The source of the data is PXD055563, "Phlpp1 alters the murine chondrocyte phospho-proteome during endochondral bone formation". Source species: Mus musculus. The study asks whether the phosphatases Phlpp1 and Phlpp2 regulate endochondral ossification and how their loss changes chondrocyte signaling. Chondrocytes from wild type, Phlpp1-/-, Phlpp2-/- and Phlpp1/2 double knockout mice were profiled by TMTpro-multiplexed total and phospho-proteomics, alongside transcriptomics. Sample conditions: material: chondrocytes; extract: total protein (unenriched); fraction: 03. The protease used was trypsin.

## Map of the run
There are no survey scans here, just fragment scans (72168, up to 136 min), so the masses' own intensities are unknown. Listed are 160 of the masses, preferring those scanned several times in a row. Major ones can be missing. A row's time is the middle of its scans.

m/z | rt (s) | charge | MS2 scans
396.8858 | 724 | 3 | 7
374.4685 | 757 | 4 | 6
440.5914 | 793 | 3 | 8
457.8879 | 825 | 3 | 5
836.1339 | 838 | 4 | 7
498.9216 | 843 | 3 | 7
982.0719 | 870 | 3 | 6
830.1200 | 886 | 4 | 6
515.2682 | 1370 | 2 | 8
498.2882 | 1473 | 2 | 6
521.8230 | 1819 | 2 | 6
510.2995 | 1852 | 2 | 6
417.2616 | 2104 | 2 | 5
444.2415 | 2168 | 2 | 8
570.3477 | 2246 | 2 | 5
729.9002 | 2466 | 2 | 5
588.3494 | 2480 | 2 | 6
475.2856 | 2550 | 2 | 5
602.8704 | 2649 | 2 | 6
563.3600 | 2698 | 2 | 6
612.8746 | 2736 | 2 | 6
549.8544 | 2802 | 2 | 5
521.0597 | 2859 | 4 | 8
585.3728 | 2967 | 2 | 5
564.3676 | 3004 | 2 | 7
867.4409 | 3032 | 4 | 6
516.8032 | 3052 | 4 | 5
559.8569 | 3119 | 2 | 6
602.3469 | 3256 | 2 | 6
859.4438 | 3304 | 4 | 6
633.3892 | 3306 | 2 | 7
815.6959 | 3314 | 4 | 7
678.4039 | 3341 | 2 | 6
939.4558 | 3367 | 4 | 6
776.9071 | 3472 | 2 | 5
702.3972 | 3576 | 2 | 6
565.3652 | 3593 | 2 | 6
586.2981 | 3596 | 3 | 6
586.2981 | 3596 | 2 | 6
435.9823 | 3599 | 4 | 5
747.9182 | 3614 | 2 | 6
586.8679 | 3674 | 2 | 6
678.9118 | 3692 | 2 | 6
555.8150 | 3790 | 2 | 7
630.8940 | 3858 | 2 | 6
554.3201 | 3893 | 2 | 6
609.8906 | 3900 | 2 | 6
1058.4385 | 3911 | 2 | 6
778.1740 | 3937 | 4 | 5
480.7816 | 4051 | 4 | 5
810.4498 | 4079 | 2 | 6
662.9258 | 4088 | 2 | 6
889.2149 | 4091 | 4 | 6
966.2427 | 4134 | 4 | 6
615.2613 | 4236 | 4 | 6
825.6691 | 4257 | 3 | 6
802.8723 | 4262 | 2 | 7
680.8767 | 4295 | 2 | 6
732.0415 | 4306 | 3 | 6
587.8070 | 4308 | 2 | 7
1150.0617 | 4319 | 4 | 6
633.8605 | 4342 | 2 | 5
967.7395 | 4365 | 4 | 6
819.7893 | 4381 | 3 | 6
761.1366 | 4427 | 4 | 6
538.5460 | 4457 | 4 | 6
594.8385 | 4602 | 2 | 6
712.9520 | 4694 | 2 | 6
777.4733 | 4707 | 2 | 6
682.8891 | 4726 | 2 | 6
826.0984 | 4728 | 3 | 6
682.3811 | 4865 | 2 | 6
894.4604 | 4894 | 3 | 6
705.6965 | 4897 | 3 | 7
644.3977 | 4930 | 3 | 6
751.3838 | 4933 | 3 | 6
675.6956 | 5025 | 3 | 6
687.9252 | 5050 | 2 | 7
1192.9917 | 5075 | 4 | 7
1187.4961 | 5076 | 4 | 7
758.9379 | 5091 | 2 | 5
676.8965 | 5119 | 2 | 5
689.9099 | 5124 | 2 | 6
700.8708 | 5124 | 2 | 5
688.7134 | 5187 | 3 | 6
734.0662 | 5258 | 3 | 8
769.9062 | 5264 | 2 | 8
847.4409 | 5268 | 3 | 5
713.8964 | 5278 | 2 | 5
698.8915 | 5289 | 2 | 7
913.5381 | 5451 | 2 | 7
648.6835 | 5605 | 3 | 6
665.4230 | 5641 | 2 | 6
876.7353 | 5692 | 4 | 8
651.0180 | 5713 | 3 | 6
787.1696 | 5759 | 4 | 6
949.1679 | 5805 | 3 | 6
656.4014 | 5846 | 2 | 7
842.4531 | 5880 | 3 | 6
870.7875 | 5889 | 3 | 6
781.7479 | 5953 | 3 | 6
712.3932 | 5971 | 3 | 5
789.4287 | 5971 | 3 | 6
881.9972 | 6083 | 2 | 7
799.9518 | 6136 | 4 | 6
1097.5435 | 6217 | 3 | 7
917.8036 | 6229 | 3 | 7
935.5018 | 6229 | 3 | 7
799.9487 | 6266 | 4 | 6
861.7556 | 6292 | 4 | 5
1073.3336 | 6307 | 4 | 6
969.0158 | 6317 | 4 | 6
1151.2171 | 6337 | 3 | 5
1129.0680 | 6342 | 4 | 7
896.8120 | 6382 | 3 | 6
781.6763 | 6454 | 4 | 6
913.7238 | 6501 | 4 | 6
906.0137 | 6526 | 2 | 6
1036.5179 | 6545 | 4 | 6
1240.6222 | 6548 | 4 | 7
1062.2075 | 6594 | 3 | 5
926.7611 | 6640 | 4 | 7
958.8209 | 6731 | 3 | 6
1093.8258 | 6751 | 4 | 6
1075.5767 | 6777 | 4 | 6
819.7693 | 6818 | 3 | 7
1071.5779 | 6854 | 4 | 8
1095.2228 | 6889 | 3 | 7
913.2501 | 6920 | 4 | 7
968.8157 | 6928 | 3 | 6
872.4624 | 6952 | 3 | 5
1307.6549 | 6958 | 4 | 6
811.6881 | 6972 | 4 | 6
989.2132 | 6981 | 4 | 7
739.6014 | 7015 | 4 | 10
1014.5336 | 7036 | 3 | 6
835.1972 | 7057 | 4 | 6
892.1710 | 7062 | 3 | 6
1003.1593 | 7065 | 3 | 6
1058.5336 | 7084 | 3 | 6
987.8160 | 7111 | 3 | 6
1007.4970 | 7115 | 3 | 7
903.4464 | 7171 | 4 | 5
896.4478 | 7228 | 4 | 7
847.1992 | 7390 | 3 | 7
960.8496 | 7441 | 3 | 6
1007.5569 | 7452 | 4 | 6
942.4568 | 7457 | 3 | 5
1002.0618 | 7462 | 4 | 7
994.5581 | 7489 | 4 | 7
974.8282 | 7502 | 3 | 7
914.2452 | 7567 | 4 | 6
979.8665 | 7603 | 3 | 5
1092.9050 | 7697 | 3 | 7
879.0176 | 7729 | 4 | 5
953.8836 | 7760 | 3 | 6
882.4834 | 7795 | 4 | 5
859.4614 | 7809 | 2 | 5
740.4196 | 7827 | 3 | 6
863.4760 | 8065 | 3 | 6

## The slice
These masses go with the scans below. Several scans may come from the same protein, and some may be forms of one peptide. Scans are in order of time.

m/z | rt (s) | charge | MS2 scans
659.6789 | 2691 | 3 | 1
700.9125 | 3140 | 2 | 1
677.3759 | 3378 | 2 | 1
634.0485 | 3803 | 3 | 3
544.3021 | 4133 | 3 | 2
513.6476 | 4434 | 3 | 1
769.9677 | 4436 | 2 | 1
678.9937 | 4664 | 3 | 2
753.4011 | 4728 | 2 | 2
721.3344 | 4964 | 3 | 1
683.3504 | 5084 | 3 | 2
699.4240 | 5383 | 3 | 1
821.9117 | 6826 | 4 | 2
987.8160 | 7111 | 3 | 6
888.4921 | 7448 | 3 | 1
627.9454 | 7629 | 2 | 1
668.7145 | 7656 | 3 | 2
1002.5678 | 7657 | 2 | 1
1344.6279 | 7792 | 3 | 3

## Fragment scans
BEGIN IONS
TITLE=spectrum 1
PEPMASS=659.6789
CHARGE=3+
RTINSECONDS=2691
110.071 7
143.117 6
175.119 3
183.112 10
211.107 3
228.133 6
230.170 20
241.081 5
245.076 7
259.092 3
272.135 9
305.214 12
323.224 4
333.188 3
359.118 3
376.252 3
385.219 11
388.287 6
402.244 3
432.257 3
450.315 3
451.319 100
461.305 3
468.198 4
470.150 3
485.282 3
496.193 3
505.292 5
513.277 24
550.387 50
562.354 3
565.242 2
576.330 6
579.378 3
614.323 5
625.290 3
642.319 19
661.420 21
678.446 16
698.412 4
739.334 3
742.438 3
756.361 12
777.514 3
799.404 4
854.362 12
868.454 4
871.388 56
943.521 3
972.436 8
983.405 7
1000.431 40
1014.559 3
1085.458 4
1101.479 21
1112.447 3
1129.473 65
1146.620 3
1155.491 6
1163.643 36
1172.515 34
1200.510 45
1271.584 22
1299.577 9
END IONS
Assigned peaks:
| m/z | ion |
|---|---|
| 451.319 | y1 +K[TMTpro] |
| 550.387 | y2 +V |
| 678.446 | y3 +Q |
| 777.514 | y4 +V |
| 272.135 | b2 +RD |
| 385.219 | b3 +I |
| 513.277 | b4 +Q |
| 642.319 | b5 +E |
| 756.361 | b6 +N |
| 871.388 | b7 +D |
| 1000.431 | b8 +E |
| 1129.473 | b9 +E |
| 565.242 | b9++ |
| 1200.510 | b10 +A |
| 1299.577 | b11 +V |
| 661.420 | y3-NH3 |
| 625.290 | b5-NH3 |
| 739.334 | b6-NH3 |
| 854.362 | b7-NH3 |
| 983.405 | b8-NH3 |
| 1112.447 | b9-NH3 |
| 485.282 | a4 |
| 614.323 | a5 |
| 972.436 | a8 |
| 1101.479 | a9 |
| 1172.515 | a10 |
| 1271.584 | a11 |
| 228.133 | internal VQ |
| 241.081 | internal EE-H2O |
| 245.076 | internal DE |
| 259.092 | internal EE |
| 359.118 | internal END |
| 305.214 | tag ion |
Candidates:
- RDIQENDEEAVQVK[TMTpro] 99%
From: 26S proteasome non-ATPase regulatory subunit 11 (Psmd11, Q8BG32)

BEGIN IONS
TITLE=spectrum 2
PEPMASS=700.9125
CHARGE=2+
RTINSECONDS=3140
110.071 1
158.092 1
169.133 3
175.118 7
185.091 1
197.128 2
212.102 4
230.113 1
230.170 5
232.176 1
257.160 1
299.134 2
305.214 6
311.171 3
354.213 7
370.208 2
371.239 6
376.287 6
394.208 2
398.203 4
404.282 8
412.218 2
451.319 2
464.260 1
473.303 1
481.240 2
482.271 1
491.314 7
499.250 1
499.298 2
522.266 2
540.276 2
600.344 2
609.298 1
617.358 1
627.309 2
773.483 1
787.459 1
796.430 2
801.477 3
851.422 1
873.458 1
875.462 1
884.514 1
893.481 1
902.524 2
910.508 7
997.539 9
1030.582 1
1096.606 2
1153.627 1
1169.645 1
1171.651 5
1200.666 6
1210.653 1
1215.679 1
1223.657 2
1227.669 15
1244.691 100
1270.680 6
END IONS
Assigned peaks:
| m/z | ion |
|---|---|
| 175.118 | y1 +R |
| 371.239 | y3 +PV |
| 499.298 | y4 +Q |
| 600.344 | y5 +T |
| 910.508 | y8 +PNV |
| 997.539 | y9 +S |
| 404.282 | b1 +[TMTpro]-V |
| 491.314 | b2 +S |
| 801.477 | b5 +PNV |
| 902.524 | b6 +T |
| 1030.582 | b7 +Q |
| 158.092 | y1-NH3 |
| 257.160 | y2-NH3 |
| 354.213 | y3-NH3 |
| 482.271 | y4-NH3 |
| 796.430 | y7-NH3 |
| 893.481 | y8-NH3 |
| 473.303 | b2-H2O |
| 884.514 | b6-H2O |
| 376.287 | a1 |
| 773.483 | a5 |
| 299.134 | internal SPN |
| 311.171 | internal PNV |
| 398.203 | internal SPNV |
| 412.218 | internal PNVT |
| 540.276 | internal PNVTQ |
| 305.214 | tag ion |
Candidates:
- [TMTpro]-VSPNVTQPVR 99%
From: Polynucleotide 5'-hydroxyl-kinase NOL9 (Nol9, Q3TZX8)

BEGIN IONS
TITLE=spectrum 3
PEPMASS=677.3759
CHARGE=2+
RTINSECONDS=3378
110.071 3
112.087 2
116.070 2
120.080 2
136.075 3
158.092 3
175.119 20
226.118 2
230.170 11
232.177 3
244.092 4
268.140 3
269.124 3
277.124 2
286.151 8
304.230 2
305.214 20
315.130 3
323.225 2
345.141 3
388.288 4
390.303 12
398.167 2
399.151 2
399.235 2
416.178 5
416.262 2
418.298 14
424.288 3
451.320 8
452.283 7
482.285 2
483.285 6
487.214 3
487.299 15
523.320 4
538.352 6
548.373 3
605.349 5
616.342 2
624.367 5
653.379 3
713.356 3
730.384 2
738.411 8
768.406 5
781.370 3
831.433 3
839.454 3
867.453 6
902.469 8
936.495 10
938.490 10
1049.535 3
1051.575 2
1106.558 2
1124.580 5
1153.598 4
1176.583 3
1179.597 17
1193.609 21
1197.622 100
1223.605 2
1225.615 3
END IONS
Assigned peaks:
| m/z | ion |
|---|---|
| 175.119 | y1 +R |
| 416.262 | y3 +IQ |
| 487.299 | y4 +A |
| 616.342 | y5 +E |
| 730.384 | y6 +N |
| 831.433 | y7 +T |
| 902.469 | y8 +A |
| 452.283 | b1 +[TMTpro]-F |
| 523.320 | b2 +A |
| 624.367 | b3 +T |
| 738.411 | b4 +N |
| 867.453 | b5 +E |
| 938.490 | b6 +A |
| 1051.575 | b7 +I |
| 158.092 | y1-NH3 |
| 286.151 | y2-NH3 |
| 399.235 | y3-NH3 |
| 713.356 | y6-NH3 |
| 424.288 | a1 |
| 839.454 | a5 |
| 315.130 | internal NEA |
| 345.141 | internal TNE |
| 416.178 | internal ATNE |
| 112.087 | immonium R-NH3 |
| 120.080 | immonium F |
| 305.214 | tag ion |
Candidates:
- [TMTpro]-FATNEAIQR 99%
From: Protein transport protein Sec16A (Sec16a, E9QAT4)

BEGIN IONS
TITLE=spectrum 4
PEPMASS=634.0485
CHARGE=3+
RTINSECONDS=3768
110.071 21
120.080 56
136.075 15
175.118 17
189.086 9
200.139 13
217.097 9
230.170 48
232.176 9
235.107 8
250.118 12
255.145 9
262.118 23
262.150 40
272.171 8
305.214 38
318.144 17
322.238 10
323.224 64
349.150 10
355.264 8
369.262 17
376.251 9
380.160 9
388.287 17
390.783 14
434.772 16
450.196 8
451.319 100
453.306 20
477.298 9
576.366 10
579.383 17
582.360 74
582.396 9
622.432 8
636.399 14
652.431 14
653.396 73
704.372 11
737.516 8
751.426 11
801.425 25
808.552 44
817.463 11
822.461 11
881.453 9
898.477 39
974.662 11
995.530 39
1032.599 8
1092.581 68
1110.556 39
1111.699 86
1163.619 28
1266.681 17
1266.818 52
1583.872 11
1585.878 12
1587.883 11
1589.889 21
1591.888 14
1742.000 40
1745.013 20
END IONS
Assigned peaks:
| m/z | ion |
|---|---|
| 175.118 | y1 +R |
| 272.171 | y2 +P |
| 704.372 | y6 |
| 801.425 | y7 +P |
| 898.477 | y8 +P |
| 995.530 | y9 +P |
| 1092.581 | y10 +P |
| 1163.619 | y11 +A |
| 737.516 | b1 +[TMTpro]-K[TMTpro] |
| 369.262 | b1++ |
| 808.552 | b2 +A |
| 453.306 | b3++ +P |
| 255.145 | y2-NH3 |
| 881.453 | y8-NH3 |
| 120.080 | immonium F |
| 305.214 | tag ion |
Candidates:
- [TMTpro]-K[TMTpro]APPPPPTSFPR 99%
From: Protein transport protein Sec16A (Sec16a, E9QAT4)

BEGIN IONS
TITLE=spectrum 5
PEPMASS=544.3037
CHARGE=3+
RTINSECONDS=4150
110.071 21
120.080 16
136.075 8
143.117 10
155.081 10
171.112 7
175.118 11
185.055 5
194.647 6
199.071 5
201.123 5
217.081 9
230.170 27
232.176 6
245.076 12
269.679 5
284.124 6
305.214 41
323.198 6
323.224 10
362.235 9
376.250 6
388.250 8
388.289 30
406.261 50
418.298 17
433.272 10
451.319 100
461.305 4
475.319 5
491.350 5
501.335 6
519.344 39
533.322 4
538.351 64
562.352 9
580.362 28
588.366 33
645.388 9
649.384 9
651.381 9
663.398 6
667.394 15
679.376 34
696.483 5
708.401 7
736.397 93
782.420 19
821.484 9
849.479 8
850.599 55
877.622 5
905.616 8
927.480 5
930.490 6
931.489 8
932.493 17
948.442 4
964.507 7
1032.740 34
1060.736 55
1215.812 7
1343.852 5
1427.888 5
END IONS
Assigned peaks:
| m/z | ion |
|---|---|
| 451.319 | y1 +K[TMTpro] |
| 538.351 | y2 +S |
| 269.679 | y2++ |
| 667.394 | y3 +E |
| 782.420 | y4 +D |
| 406.261 | b1 +[TMTpro]-T |
| 519.344 | b2 +L |
| 679.376 | b3 +C[Carbamidomethyl] |
| 736.397 | b4 +G |
| 849.479 | b5 +L |
| 964.507 | b6 +D |
| 649.384 | y3-H2O |
| 501.335 | b2-H2O |
| 491.350 | a2 |
| 651.381 | a3 |
| 708.401 | a4 |
| 821.484 | a5 |
| 143.117 | internal GL-CO |
| 171.112 | internal GL |
| 199.071 | internal ES-H2O |
| 217.081 | internal ES |
| 245.076 | internal DE |
| 305.214 | tag ion |
Candidates:
- [TMTpro]-TLC[Carbamidomethyl]GLDESK[TMTpro] 99%
From: Lon protease homolog, mitochondrial (Lonp1, Q8CGK3)

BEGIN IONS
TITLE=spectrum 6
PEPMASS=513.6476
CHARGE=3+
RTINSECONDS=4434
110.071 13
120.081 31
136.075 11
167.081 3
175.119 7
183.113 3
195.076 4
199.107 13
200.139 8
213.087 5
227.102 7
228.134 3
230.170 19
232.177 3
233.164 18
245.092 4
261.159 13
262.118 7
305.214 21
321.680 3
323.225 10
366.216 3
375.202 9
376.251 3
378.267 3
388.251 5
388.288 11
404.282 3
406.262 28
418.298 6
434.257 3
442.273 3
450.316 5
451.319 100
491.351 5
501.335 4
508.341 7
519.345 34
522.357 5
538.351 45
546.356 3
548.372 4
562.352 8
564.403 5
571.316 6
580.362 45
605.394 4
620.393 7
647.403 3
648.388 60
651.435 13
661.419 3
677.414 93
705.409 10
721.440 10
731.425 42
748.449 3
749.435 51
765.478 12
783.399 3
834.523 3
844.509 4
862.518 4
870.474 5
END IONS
Assigned peaks:
| m/z | ion |
|---|---|
| 451.319 | y1 +K[TMTpro] |
| 580.362 | y2 +E |
| 677.414 | y3 +P |
| 406.262 | b1 +[TMTpro]-T |
| 519.345 | b2 +L |
| 648.388 | b3 +E |
| 749.435 | b4 +T |
| 862.518 | b5 +L |
| 562.352 | y2-H2O |
| 501.335 | b2-H2O |
| 731.425 | b4-H2O |
| 844.509 | b5-H2O |
| 378.267 | a1 |
| 491.351 | a2 |
| 620.393 | a3 |
| 721.440 | a4 |
| 834.523 | a5 |
| 199.107 | internal PE-CO |
| 227.102 | internal PE |
| 305.214 | tag ion |
Candidates:
- [TMTpro]-TLETLPEK[TMTpro] 99%
From: Porphobilinogen deaminase (Hmbs, P22907)

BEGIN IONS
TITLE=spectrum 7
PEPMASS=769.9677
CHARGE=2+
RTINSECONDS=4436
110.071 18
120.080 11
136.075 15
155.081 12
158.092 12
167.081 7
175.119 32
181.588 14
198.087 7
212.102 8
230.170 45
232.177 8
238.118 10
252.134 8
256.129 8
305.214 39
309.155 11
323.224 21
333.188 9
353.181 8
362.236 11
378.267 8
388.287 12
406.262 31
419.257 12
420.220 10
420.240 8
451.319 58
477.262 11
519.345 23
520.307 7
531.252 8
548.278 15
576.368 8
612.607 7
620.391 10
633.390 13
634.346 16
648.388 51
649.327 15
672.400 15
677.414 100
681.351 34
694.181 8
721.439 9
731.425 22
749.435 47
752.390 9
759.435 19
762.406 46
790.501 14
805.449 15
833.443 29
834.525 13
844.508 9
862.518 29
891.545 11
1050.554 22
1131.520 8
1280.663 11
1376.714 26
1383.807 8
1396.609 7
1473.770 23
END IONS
The same neutral mass as scan 6, at another charge and at about the same time. Shared peaks include that scan's b1, b2, b3, b4, b5, y1 and y3.
Assigned peaks:
| m/z | ion |
|---|---|
| 451.319 | y1 +K[TMTpro] |
| 677.414 | y3 +PE |
| 790.501 | y4 +L |
| 891.545 | y5 +T |
| 406.262 | b1 +[TMTpro]-T |
| 519.345 | b2 +L |
| 648.388 | b3 +E |
| 749.435 | b4 +T |
| 862.518 | b5 +L |
| 731.425 | b4-H2O |
| 844.508 | b5-H2O |
| 378.267 | a1 |
| 620.391 | a3 |
| 721.439 | a4 |
| 834.525 | a5 |
| 305.214 | tag ion |
Candidates:
- [TMTpro]-TLETLPEK[TMTpro] 99%
From: Porphobilinogen deaminase (Hmbs, P22907)
Likely also present: [TMTpro]-NTNAGAPPGTAYQSPLSLSR/3 at m/z 769.41, with y1 175.119, b2 520.307, b3 634.346, y6 672.400, y7 759.435, b5 762.406, b6 833.443, y9 1050.554, y13 1376.714, y14 1473.770

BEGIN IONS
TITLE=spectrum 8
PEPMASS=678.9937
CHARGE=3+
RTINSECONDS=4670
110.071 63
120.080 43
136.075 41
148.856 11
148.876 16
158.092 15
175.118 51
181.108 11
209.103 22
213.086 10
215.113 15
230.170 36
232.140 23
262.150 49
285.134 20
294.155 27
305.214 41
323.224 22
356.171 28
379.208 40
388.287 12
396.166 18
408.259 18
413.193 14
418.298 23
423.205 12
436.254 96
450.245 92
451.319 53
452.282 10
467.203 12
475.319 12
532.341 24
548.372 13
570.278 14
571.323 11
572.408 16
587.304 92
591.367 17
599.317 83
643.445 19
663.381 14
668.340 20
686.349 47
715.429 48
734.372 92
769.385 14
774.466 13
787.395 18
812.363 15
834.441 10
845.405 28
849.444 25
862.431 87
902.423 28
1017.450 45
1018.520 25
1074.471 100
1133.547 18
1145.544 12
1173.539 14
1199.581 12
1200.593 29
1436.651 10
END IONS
Assigned peaks:
| m/z | ion |
|---|---|
| 175.118 | y1 +R |
| 232.140 | y2 +G |
| 379.208 | y3 +F |
| 450.245 | y4 +A |
| 587.304 | y5 +H |
| 294.155 | y5++ |
| 734.372 | y6 +F |
| 862.431 | y7 +Q |
| 1018.520 | y9 +GV |
| 1133.547 | y10 +D |
| 1436.651 | y13 +STD |
| 436.254 | b1 +[TMTpro]-M |
| 599.317 | b2 +Y |
| 686.349 | b3 +S |
| 787.395 | b4 +T |
| 902.423 | b5 +D |
| 1017.450 | b6 +D |
| 1074.471 | b7 +G |
| 1173.539 | b8 +V |
| 158.092 | y1-NH3 |
| 215.113 | y2-NH3 |
| 570.278 | y5-NH3 |
| 845.405 | y7-NH3 |
| 423.205 | y7-NH3++ |
| 668.340 | b3-H2O |
| 769.385 | b4-H2O |
| 408.259 | a1 |
| 571.323 | a2 |
| 1145.544 | a8 |
| 181.108 | internal HA-CO |
| 209.103 | internal HA |
| 285.134 | internal FH |
| 356.171 | internal FHA |
| 413.193 | internal QFH |
| 110.071 | immonium H |
| 120.080 | immonium F |
| 136.075 | immonium Y |
| 305.214 | tag ion |
Candidates:
- [TMTpro]-MYSTDDGVQFHAFGR 99%
From: 116 kDa U5 small nuclear ribonucleoprotein component (Eftud2, O08810)

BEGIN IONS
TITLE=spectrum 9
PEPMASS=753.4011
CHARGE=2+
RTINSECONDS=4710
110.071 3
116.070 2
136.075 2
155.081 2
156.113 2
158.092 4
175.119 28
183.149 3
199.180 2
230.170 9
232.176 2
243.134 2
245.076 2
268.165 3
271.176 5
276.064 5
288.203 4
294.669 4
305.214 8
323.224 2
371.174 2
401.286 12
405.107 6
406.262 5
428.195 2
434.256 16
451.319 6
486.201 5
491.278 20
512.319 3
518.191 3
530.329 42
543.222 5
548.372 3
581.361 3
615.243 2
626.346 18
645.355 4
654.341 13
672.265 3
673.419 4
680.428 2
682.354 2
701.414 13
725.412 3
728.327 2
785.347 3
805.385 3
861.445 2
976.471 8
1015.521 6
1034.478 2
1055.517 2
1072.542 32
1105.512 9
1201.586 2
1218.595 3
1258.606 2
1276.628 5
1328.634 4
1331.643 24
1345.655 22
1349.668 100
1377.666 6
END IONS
Assigned peaks:
| m/z | ion |
|---|---|
| 175.119 | y1 +R |
| 288.203 | y2 +I |
| 401.286 | y3 +L |
| 530.329 | y4 +E |
| 645.355 | y5 +D |
| 805.385 | y6 +C[Carbamidomethyl] |
| 1015.521 | y8 +PL |
| 1072.542 | y9 +G |
| 434.256 | b1 +[TMTpro]-E |
| 491.278 | b2 +G |
| 701.414 | b4 +PL |
| 861.445 | b5 +C[Carbamidomethyl] |
| 976.471 | b6 +D |
| 1105.512 | b7 +E |
| 1218.595 | b8 +L |
| 158.092 | y1-NH3 |
| 271.176 | y2-NH3 |
| 512.319 | y4-H2O |
| 1055.517 | y9-NH3 |
| 406.262 | a1 |
| 673.419 | a4 |
| 155.081 | internal GP |
| 243.134 | internal EL |
| 245.076 | internal DE |
| 268.165 | internal GPL |
| 276.064 | internal C[Carbamidomethyl]D |
| 371.174 | internal PLC[Carbamidomethyl] |
| 405.107 | internal C[Carbamidomethyl]DE |
| 428.195 | internal GPLC[Carbamidomethyl] |
| 486.201 | internal PLC[Carbamidomethyl]D |
| 518.191 | internal LC[Carbamidomethyl]DE |
| 615.243 | internal PLC[Carbamidomethyl]DE |
| 728.327 | internal PLC[Carbamidomethyl]DEL |
| 305.214 | tag ion |
Candidates:
- [TMTpro]-EGPLC[Carbamidomethyl]DELIR 99%
From: 116 kDa U5 small nuclear ribonucleoprotein component (Eftud2, O08810)

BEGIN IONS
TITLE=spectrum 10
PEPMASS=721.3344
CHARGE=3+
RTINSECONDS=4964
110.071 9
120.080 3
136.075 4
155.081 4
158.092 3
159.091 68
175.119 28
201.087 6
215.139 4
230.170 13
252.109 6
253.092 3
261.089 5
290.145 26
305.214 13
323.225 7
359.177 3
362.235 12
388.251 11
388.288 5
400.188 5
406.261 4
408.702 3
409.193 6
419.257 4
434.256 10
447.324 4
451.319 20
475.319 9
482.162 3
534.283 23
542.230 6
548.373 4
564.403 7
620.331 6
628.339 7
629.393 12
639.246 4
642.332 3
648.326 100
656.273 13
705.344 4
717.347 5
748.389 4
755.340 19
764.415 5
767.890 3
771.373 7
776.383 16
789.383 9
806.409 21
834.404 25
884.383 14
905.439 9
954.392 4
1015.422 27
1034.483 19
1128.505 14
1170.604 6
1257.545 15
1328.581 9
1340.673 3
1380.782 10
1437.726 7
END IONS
Assigned peaks:
| m/z | ion |
|---|---|
| 175.119 | y1 +R |
| 290.145 | y2 +D |
| 542.230 | y4 +HD |
| 656.273 | y5 +N |
| 755.340 | y6 +V |
| 884.383 | y7 +E |
| 1015.422 | y8 +M |
| 1128.505 | y9 +L |
| 1257.545 | y10 +E |
| 1328.581 | y11 +A |
| 362.235 | b1 +[TMTpro]-G |
| 419.257 | b2 +G |
| 534.283 | b3 +D |
| 648.326 | b4 +N |
| 834.404 | b5 +W |
| 905.439 | b6 +A |
| 1034.483 | b7 +E |
| 158.092 | y1-NH3 |
| 639.246 | y5-NH3 |
| 620.331 | a4 |
| 806.409 | a5 |
| 201.087 | internal AE |
| 252.109 | internal NH |
| 253.092 | internal HD |
| 261.089 | internal ME |
| 482.162 | internal NHDD |
| 110.071 | immonium H |
| 159.091 | immonium W |
| 305.214 | tag ion |
Candidates:
- [TMTpro]-GGDNWAELMEVNHDDR 99%
From: Ankyrin repeat domain-containing protein 13A (Ankrd13a, Q80UP5)

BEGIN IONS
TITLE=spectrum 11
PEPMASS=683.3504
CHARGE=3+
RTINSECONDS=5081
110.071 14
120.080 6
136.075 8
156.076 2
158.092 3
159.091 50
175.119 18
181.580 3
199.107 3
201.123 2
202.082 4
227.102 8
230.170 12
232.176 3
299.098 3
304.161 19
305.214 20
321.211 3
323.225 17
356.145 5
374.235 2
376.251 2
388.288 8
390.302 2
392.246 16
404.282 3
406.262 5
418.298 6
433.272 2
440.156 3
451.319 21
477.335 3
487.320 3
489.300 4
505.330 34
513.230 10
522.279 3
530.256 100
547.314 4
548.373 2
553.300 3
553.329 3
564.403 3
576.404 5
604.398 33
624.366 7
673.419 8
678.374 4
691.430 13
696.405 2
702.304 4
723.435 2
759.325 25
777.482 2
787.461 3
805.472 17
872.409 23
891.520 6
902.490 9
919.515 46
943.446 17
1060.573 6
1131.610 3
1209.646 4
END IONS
Assigned peaks:
| m/z | ion |
|---|---|
| 175.119 | y1 +R |
| 304.161 | y2 +E |
| 530.256 | y4 +PE |
| 702.304 | y6 +GD |
| 759.325 | y7 +G |
| 872.409 | y8 +L |
| 943.446 | y9 +A |
| 392.246 | b1 +[TMTpro]-S |
| 505.330 | b2 +I |
| 604.398 | b3 +V |
| 691.430 | b4 +S |
| 805.472 | b5 +N |
| 919.515 | b6 +N |
| 158.092 | y1-NH3 |
| 513.230 | y4-NH3 |
| 487.320 | b2-H2O |
| 673.419 | b4-H2O |
| 787.461 | b5-H2O |
| 902.490 | b6-NH3 |
| 477.335 | a2 |
| 576.404 | a3 |
| 777.482 | a5 |
| 891.520 | a6 |
| 199.107 | internal PE-CO |
| 202.082 | internal SN |
| 227.102 | internal PE |
| 356.145 | internal PEE |
| 159.091 | immonium W |
| 305.214 | tag ion |
Candidates:
- [TMTpro]-SIVSNNWALGGDPEER 99%
From: Protein transport protein Sec16A (Sec16a, E9QAT4)

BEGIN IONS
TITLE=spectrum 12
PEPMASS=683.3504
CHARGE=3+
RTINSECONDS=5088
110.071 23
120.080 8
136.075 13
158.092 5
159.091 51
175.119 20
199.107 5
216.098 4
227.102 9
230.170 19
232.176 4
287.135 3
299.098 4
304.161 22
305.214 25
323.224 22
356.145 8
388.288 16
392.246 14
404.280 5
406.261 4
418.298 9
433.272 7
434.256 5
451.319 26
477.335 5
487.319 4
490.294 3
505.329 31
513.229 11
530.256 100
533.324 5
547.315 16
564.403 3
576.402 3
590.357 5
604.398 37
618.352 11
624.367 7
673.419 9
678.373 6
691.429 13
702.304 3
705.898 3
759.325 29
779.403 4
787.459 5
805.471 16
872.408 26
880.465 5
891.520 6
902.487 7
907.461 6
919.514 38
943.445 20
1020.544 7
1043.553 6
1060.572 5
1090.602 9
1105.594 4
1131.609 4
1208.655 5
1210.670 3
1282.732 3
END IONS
The same precursor as scan 11 and at about the same time. The peaks in common include that scan's b6, y1, y2, y4, y6, y7, y8 and y9.
Assigned peaks:
| m/z | ion |
|---|---|
| 175.119 | y1 +R |
| 304.161 | y2 +E |
| 530.256 | y4 +PE |
| 702.304 | y6 +GD |
| 759.325 | y7 +G |
| 872.408 | y8 +L |
| 943.445 | y9 +A |
| 392.246 | b1 +[TMTpro]-S |
| 505.329 | b2 +I |
| 604.398 | b3 +V |
| 691.429 | b4 +S |
| 805.471 | b5 +N |
| 919.514 | b6 +N |
| 1105.594 | b7 +W |
| 158.092 | y1-NH3 |
| 287.135 | y2-NH3 |
| 513.229 | y4-NH3 |
| 487.319 | b2-H2O |
| 673.419 | b4-H2O |
| 787.459 | b5-H2O |
| 902.487 | b6-NH3 |
| 477.335 | a2 |
| 576.402 | a3 |
| 891.520 | a6 |
| 199.107 | internal PE-CO |
| 227.102 | internal PE |
| 356.145 | internal PEE |
| 159.091 | immonium W |
| 305.214 | tag ion |
Candidates:
- [TMTpro]-SIVSNNWALGGDPEER 99%
From: Protein transport protein Sec16A (Sec16a, E9QAT4)

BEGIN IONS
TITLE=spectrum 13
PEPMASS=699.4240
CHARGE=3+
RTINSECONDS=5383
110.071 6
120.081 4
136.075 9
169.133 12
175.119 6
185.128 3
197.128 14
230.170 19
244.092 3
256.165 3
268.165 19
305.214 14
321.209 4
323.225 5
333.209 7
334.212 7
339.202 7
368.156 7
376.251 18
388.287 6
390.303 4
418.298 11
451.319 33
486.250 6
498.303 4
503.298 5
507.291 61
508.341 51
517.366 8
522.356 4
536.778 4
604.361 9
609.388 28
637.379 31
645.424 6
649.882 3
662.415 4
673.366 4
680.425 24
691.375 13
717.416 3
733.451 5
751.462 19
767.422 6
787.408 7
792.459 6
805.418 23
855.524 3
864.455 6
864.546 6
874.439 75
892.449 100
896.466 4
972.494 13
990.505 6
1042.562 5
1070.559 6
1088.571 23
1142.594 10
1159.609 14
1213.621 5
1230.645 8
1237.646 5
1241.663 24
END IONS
Assigned peaks:
| m/z | ion |
|---|---|
| 451.319 | y1 +K[TMTpro] |
| 522.356 | y2 +A |
| 855.524 | y5 +GYL |
| 498.303 | b3++ +[TMTpro]-K[TMTpro]EE |
| 649.882 | b6++ +VFG |
| 120.081 | immonium F |
| 136.075 | immonium Y |
| 305.214 | tag ion |
Candidates:
- [TMTpro]-K[TMTpro]EEVFGYLAK[TMTpro] 90%
From: Mediator of RNA polymerase II transcription subunit 12 (Med12, A2AGH6)
Likely also present: [TMTpro]-AMPSNSPVAALAATGK[TMTpro]/3 at m/z 698.73, with b2 507.291, y2 508.341, y3 609.388, y4 680.425, b4 691.375, y5 751.462, b5 805.418, y6 864.546, b6 892.449, b8 1088.571, b9 1159.609, b10 1230.645

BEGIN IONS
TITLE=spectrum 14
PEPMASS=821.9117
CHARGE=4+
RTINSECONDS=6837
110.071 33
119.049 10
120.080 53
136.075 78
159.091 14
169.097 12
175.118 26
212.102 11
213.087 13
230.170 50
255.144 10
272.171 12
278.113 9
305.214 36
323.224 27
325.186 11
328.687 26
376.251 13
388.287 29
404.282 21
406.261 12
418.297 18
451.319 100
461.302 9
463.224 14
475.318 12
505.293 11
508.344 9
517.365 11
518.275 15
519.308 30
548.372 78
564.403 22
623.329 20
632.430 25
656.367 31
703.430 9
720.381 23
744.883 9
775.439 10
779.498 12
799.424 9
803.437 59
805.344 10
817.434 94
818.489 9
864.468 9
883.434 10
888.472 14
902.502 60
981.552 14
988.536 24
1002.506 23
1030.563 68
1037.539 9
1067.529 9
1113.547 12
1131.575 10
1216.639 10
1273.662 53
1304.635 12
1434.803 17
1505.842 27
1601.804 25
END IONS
Assigned peaks:
| m/z | ion |
|---|---|
| 175.118 | y1 +R |
| 272.171 | y2 +P |
| 623.329 | y5 +GFF |
| 720.381 | y6 +P |
| 817.434 | y7 +P |
| 888.472 | y8 +A |
| 1002.506 | y9 +N |
| 404.282 | b1 +[TMTpro]-V |
| 519.308 | b2 +D |
| 656.367 | b3 +H |
| 328.687 | b3++ |
| 803.437 | b4 +F |
| 902.502 | b5 +V |
| 1030.563 | b6 +Q |
| 1216.639 | b7 +W |
| 1273.662 | b8 +G |
| 1601.804 | b11 +VDN |
| 255.144 | y2-NH3 |
| 1113.547 | y10-NH3 |
| 775.439 | a4 |
| 169.097 | internal AP |
| 278.113 | internal NY |
| 110.071 | immonium H |
| 120.080 | immonium F |
| 136.075 | immonium Y |
| 159.091 | immonium W |
| 305.214 | tag ion |
Candidates:
- [TMTpro]-VDHFVQWGVDNYNYLQNAPPGFFPR 99%
From: MICOS complex subunit Mic26 (Apoo, Q9DCZ4)

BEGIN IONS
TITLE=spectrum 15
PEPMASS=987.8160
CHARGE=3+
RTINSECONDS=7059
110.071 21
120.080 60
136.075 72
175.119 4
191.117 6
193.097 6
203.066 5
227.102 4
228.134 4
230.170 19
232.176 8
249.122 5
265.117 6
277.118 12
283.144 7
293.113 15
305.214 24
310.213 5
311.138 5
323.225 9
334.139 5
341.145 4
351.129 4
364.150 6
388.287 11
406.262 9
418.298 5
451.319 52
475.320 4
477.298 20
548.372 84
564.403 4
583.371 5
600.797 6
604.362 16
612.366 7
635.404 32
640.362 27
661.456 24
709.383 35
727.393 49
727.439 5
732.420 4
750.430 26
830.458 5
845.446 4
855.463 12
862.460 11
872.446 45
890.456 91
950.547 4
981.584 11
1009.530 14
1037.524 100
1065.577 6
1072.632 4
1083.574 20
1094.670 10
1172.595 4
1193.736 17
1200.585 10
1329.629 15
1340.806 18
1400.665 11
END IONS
Assigned peaks:
| m/z | ion |
|---|---|
| 451.319 | y1 +K[TMTpro] |
| 548.372 | y2 +P |
| 635.404 | y3 +S |
| 750.430 | y4 +D |
| 950.547 | y6 +SI |
| 1065.577 | y7 +D |
| 406.262 | b1 +[TMTpro]-T |
| 477.298 | b2 +A |
| 640.362 | b3 +Y |
| 727.393 | b4 +S |
| 890.456 | b5 +Y |
| 1037.524 | b6 +F |
| 1200.585 | b7 +Y |
| 1329.629 | b8 +E |
| 1400.665 | b9 +A |
| 732.420 | y4-H2O |
| 709.383 | b4-H2O |
| 872.446 | b5-H2O |
| 612.366 | a3 |
| 862.460 | a5 |
| 1009.530 | a6 |
| 1172.595 | a7 |
| 203.066 | internal DS |
| 249.122 | internal FE-CO |
| 265.117 | internal YE-CO |
| 277.118 | internal FE |
| 283.144 | internal YF-CO |
| 293.113 | internal YE |
| 311.138 | internal YF |
| 334.139 | internal FEG |
| 364.150 | internal YEA |
| 120.080 | immonium F |
| 136.075 | immonium Y |
| 305.214 | tag ion |
Candidates:
- [TMTpro]-TAYSYFYEAFEGYDSIDSPK[TMTpro] 99%
From: 26S proteasome non-ATPase regulatory subunit 11 (Psmd11, Q8BG32)

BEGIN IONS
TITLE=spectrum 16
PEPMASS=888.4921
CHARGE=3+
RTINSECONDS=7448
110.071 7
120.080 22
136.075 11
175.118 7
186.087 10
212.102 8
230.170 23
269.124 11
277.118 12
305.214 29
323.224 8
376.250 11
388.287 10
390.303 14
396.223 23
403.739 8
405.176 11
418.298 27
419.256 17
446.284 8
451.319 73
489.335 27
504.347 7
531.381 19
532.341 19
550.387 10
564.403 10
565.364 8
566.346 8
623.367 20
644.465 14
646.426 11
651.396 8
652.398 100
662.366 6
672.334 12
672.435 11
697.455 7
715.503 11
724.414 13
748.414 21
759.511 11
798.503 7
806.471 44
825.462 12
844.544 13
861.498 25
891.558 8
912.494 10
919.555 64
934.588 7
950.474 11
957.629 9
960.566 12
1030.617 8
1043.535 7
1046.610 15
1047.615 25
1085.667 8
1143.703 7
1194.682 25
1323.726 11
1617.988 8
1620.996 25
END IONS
Assigned peaks:
| m/z | ion |
|---|---|
| 451.319 | y1 +K[TMTpro] |
| 566.346 | y2 +D |
| 623.367 | y3 +G |
| 724.414 | y4 +T |
| 825.462 | y5 +T |
| 912.494 | y6 +S |
| 1043.535 | y7 +M |
| 376.250 | b1 +[TMTpro]-A |
| 489.335 | b2 +L |
| 652.398 | b3 +Y |
| 806.471 | b5 +PG |
| 919.555 | b6 +I |
| 1047.615 | b7 +Q |
| 1194.682 | b8 +F |
| 1323.726 | b9 +E |
| 662.366 | y10-NH3++ |
| 891.558 | a6 |
| 277.118 | internal FE |
| 396.223 | internal PGIQ |
| 405.176 | internal QFE |
| 672.334 | internal PGIQFE |
| 120.080 | immonium F |
| 136.075 | immonium Y |
| 305.214 | tag ion |
Candidates:
- [TMTpro]-ALYPGIQFEIIAMSTTGDK[TMTpro] 99%
From: Porphobilinogen deaminase (Hmbs, P22907)

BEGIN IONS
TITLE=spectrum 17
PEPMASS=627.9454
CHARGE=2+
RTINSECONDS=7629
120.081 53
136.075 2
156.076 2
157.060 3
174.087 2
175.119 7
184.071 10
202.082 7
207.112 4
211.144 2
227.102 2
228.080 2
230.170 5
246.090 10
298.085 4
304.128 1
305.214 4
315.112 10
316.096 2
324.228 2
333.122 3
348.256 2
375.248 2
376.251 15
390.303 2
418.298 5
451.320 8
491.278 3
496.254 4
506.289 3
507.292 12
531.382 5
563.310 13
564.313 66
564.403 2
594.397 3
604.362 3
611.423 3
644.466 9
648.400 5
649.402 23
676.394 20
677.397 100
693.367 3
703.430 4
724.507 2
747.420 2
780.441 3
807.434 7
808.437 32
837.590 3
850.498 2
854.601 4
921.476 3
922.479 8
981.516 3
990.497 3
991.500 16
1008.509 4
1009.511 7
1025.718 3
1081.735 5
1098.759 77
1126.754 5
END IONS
Assigned peaks:
| m/z | ion |
|---|---|
| 175.119 | y1 +R |
| 611.423 | y5 |
| 724.507 | y6 +L |
| 837.590 | y7 +L |
| 418.298 | b1 +[TMTpro]-L |
| 531.382 | b2 +L |
| 644.466 | b3 +L |
| 854.601 | b5 +PL |
| 594.397 | y5-NH3 |
| 390.303 | a1 |
| 305.214 | tag ion |
Candidates:
- [TMTpro]-LLLPLLLR 90%
From: Mediator of RNA polymerase II transcription subunit 12 (Med12, A2AGH6) (or a close relative)
Likely also present: [TMTpro]-ADIVFLLDGSINFR/3 at m/z 628.69, with b2 491.278, b3 604.362, y6 693.367, b4 703.430, b5 850.498, y8 921.476

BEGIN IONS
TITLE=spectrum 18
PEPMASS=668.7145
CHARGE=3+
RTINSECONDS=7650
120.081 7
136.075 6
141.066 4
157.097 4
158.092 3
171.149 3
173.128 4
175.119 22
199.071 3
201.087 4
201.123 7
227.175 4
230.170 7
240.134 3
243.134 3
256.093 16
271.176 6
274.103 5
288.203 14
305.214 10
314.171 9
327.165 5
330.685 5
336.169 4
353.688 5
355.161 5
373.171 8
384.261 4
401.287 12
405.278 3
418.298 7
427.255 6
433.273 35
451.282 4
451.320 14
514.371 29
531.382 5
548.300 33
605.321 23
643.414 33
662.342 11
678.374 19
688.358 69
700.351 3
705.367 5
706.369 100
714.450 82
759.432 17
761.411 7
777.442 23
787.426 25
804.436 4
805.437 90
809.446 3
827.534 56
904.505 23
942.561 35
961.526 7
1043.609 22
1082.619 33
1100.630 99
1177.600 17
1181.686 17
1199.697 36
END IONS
Assigned peaks:
| m/z | ion |
|---|---|
| 175.119 | y1 +R |
| 288.203 | y2 +L |
| 401.287 | y3 +L |
| 514.371 | y4 +L |
| 643.414 | y5 +E |
| 714.450 | y6 +A |
| 827.534 | y7 +I |
| 942.561 | y8 +D |
| 1043.609 | y9 +T |
| 1100.630 | y10 +G |
| 1199.697 | y11 +V |
| 433.273 | b1 +[TMTpro]-Q |
| 548.300 | b2 +N[Deamidated] |
| 605.321 | b3 +G |
| 706.369 | b4 +T |
| 805.437 | b5 +V |
| 904.505 | b6 +V |
| 961.526 | b7 +G |
| 1177.600 | b9 +TD |
| 158.092 | y1-NH3 |
| 271.176 | y2-NH3 |
| 384.261 | y3-NH3 |
| 1082.619 | y10-H2O |
| 1181.686 | y11-H2O |
| 688.358 | b4-H2O |
| 787.426 | b5-H2O |
| 405.278 | a1 |
| 678.374 | a4 |
| 777.442 | a5 |
| 157.097 | internal VG |
| 173.128 | internal TV-CO |
| 201.087 | internal AE |
| 201.123 | internal TV |
| 227.175 | internal LL |
| 243.134 | internal EL |
| 256.093 | internal N[Deamidated]GT-H2O |
| 274.103 | internal N[Deamidated]GT |
| 314.171 | internal IAE |
| 373.171 | internal N[Deamidated]GTV |
| 427.255 | internal IAEL |
| 305.214 | tag ion |
Candidates:
- [TMTpro]-QN[Deamidated]GTVVGTDIAELLLR 99%
From: Protein transport protein Sec16A (Sec16a, E9QAT4)

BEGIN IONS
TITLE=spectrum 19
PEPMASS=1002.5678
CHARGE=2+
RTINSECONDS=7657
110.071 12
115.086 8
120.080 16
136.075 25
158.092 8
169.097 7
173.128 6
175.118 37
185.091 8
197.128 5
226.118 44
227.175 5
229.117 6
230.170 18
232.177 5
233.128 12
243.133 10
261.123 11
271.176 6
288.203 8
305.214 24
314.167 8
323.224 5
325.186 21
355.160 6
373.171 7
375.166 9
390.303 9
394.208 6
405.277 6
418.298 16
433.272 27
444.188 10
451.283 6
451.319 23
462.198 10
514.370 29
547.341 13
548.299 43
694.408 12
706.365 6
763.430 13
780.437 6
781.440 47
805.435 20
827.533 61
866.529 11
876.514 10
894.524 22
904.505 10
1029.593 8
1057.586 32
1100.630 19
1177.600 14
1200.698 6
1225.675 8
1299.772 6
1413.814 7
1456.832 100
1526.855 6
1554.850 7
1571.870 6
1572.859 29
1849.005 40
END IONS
Same neutral mass as scan 18, in a different charge state and at about the same time. Shared peaks include scan 18's b5, b6, b9, y1, y2, y4, y7 and y10.
Assigned peaks:
| m/z | ion |
|---|---|
| 175.118 | y1 +R |
| 288.203 | y2 +L |
| 514.370 | y4 +LL |
| 827.533 | y7 +IAE |
| 1100.630 | y10 +GTD |
| 1456.832 | y14 |
| 1571.870 | y15 +N[Deamidated] |
| 433.272 | b1 +[TMTpro]-Q |
| 548.299 | b2 +N[Deamidated] |
| 706.365 | b4 +GT |
| 805.435 | b5 +V |
| 904.505 | b6 +V |
| 1177.600 | b9 +GTD |
| 158.092 | y1-NH3 |
| 271.176 | y2-NH3 |
| 405.277 | a1 |
| 876.514 | a6 |
| 373.171 | internal N[Deamidated]GTV |
| 305.214 | tag ion |
Candidates:
- [TMTpro]-QN[Deamidated]GTVVGTDIAELLLR 99%
From: Protein transport protein Sec16A (Sec16a, E9QAT4)

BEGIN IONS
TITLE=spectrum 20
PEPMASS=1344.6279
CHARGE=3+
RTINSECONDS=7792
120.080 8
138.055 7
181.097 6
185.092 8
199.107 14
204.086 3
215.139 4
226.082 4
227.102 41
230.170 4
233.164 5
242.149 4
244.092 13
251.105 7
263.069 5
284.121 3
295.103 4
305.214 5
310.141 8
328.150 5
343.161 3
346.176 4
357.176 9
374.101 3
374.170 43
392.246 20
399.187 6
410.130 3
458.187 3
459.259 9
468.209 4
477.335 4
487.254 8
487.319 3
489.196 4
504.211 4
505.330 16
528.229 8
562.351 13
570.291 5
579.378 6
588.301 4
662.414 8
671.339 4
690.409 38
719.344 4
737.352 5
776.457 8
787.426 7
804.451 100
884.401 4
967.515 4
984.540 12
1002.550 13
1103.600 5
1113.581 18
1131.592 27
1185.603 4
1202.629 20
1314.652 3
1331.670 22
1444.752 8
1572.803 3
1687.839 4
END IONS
Assigned peaks:
| m/z | ion |
|---|---|
| 251.105 | y2 +TM |
| 737.352 | y6 |
| 392.246 | b1 +[TMTpro]-S |
| 505.330 | b2 +L |
| 562.351 | b3 +G |
| 690.409 | b4 +Q |
| 804.451 | b5 +N |
| 1002.550 | b7 +PT |
| 1131.592 | b8 +E |
| 1202.629 | b9 +A |
| 1331.670 | b10 +E |
| 1444.752 | b11 +L |
| 1572.803 | b12 +Q |
| 1687.839 | b13 +D |
| 346.176 | y3-H2O |
| 719.344 | y6-H2O |
| 487.319 | b2-H2O |
| 787.426 | b5-NH3 |
| 984.540 | b7-H2O |
| 1113.581 | b8-H2O |
| 1185.603 | b9-NH3 |
| 1314.652 | b10-NH3 |
| 477.335 | a2 |
| 662.414 | a4 |
| 776.457 | a5 |
| 1103.600 | a8 |
| 181.097 | internal PT-H2O |
| 199.107 | internal PT |
| 215.139 | internal TI |
| 227.102 | internal PE |
| 242.149 | internal LQ |
| 244.092 | internal QD |
| 263.069 | internal DM[Oxidation] |
| 310.141 | internal PTE-H2O |
| 328.150 | internal PTE |
| 343.161 | internal NEV |
| 357.176 | internal LQD |
| 374.170 | internal FPE |
| 399.187 | internal PTEA |
| 458.187 | internal NEVD |
| 487.254 | internal PEFL |
| 489.196 | internal DFPE |
| 504.211 | internal LQDM[Oxidation] |
| 528.229 | internal PTEAE |
| 588.301 | internal PEFLT |
| 120.080 | immonium F |
| 305.214 | tag ion |
Candidates:
- [TMTpro]-SLGQNPTEAELQDM[Oxidation]INEVDADGNGTIDFPEFLTM 90%
From: Calmodulin-1 (Calm1, P0DP26)

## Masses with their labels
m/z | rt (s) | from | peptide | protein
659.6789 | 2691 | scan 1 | RDIQENDEEAVQVK[TMTpro] | Psmd11
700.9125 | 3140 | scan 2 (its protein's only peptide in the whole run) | [TMTpro]-VSPNVTQPVR | Nol9 (rests on one peptide)
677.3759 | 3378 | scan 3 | [TMTpro]-FATNEAIQR | Sec16a
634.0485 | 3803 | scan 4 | [TMTpro]-K[TMTpro]APPPPPTSFPR | Sec16a
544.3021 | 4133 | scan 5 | [TMTpro]-TLC[Carbamidomethyl]GLDESK[TMTpro] | Lonp1
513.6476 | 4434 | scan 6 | [TMTpro]-TLETLPEK[TMTpro] | Hmbs
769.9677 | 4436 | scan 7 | [TMTpro]-TLETLPEK[TMTpro] | Hmbs
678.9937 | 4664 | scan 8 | [TMTpro]-MYSTDDGVQFHAFGR | Eftud2
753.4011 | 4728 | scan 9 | [TMTpro]-EGPLC[Carbamidomethyl]DELIR | Eftud2
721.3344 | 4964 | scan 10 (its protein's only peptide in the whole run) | [TMTpro]-GGDNWAELMEVNHDDR | Ankrd13a (rests on one peptide)
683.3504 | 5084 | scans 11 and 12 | [TMTpro]-SIVSNNWALGGDPEER | Sec16a
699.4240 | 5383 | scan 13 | [TMTpro]-K[TMTpro]EEVFGYLAK[TMTpro] | Med12
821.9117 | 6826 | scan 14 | [TMTpro]-VDHFVQWGVDNYNYLQNAPPGFFPR | Apoo
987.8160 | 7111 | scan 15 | [TMTpro]-TAYSYFYEAFEGYDSIDSPK[TMTpro] | Psmd11
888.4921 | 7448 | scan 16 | [TMTpro]-ALYPGIQFEIIAMSTTGDK[TMTpro] | Hmbs
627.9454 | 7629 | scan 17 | [TMTpro]-LLLPLLLR | Med12 (or a close relative)
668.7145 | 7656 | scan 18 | [TMTpro]-QN[Deamidated]GTVVGTDIAELLLR | Sec16a
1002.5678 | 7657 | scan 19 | [TMTpro]-QN[Deamidated]GTVVGTDIAELLLR | Sec16a
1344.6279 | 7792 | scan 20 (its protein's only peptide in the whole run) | [TMTpro]-SLGQNPTEAELQDM[Oxidation]INEVDADGNGTIDFPEFLTM | Calm1 (rests on one peptide)

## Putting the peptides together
- Scans 1 and 15: 2 peptides of 26S proteasome non-ATPase regulatory subunit 11 (Psmd11, Q8BG32). These scans cover residues 33-46 and 227-246 of its 422 residues.
- Scans 3, 4, 11, 12, 18 and 19: 4 peptides of Protein transport protein Sec16A (Sec16a, E9QAT4). These scans cover residues 891-906, 1562-1577, 1789-1797 and 2171-2182 of its 2357 residues.
- Scans 6, 7 and 16: 2 peptides of Porphobilinogen deaminase (Hmbs, P22907). These scans cover residues 44-62 and 133-140 of its 361 residues.
- Scans 8 and 9: 2 peptides of 116 kDa U5 small nuclear ribonucleoprotein component (Eftud2, O08810). These scans cover residues 480-494 and 775-784 of its 971 residues.
- Scans 13 and 17: 2 peptides of Mediator of RNA polymerase II transcription subunit 12 (Med12, A2AGH6). These scans cover residues 139-148 and 276-283 of its 2190 residues. 1 of the peptides could also come from a close relative.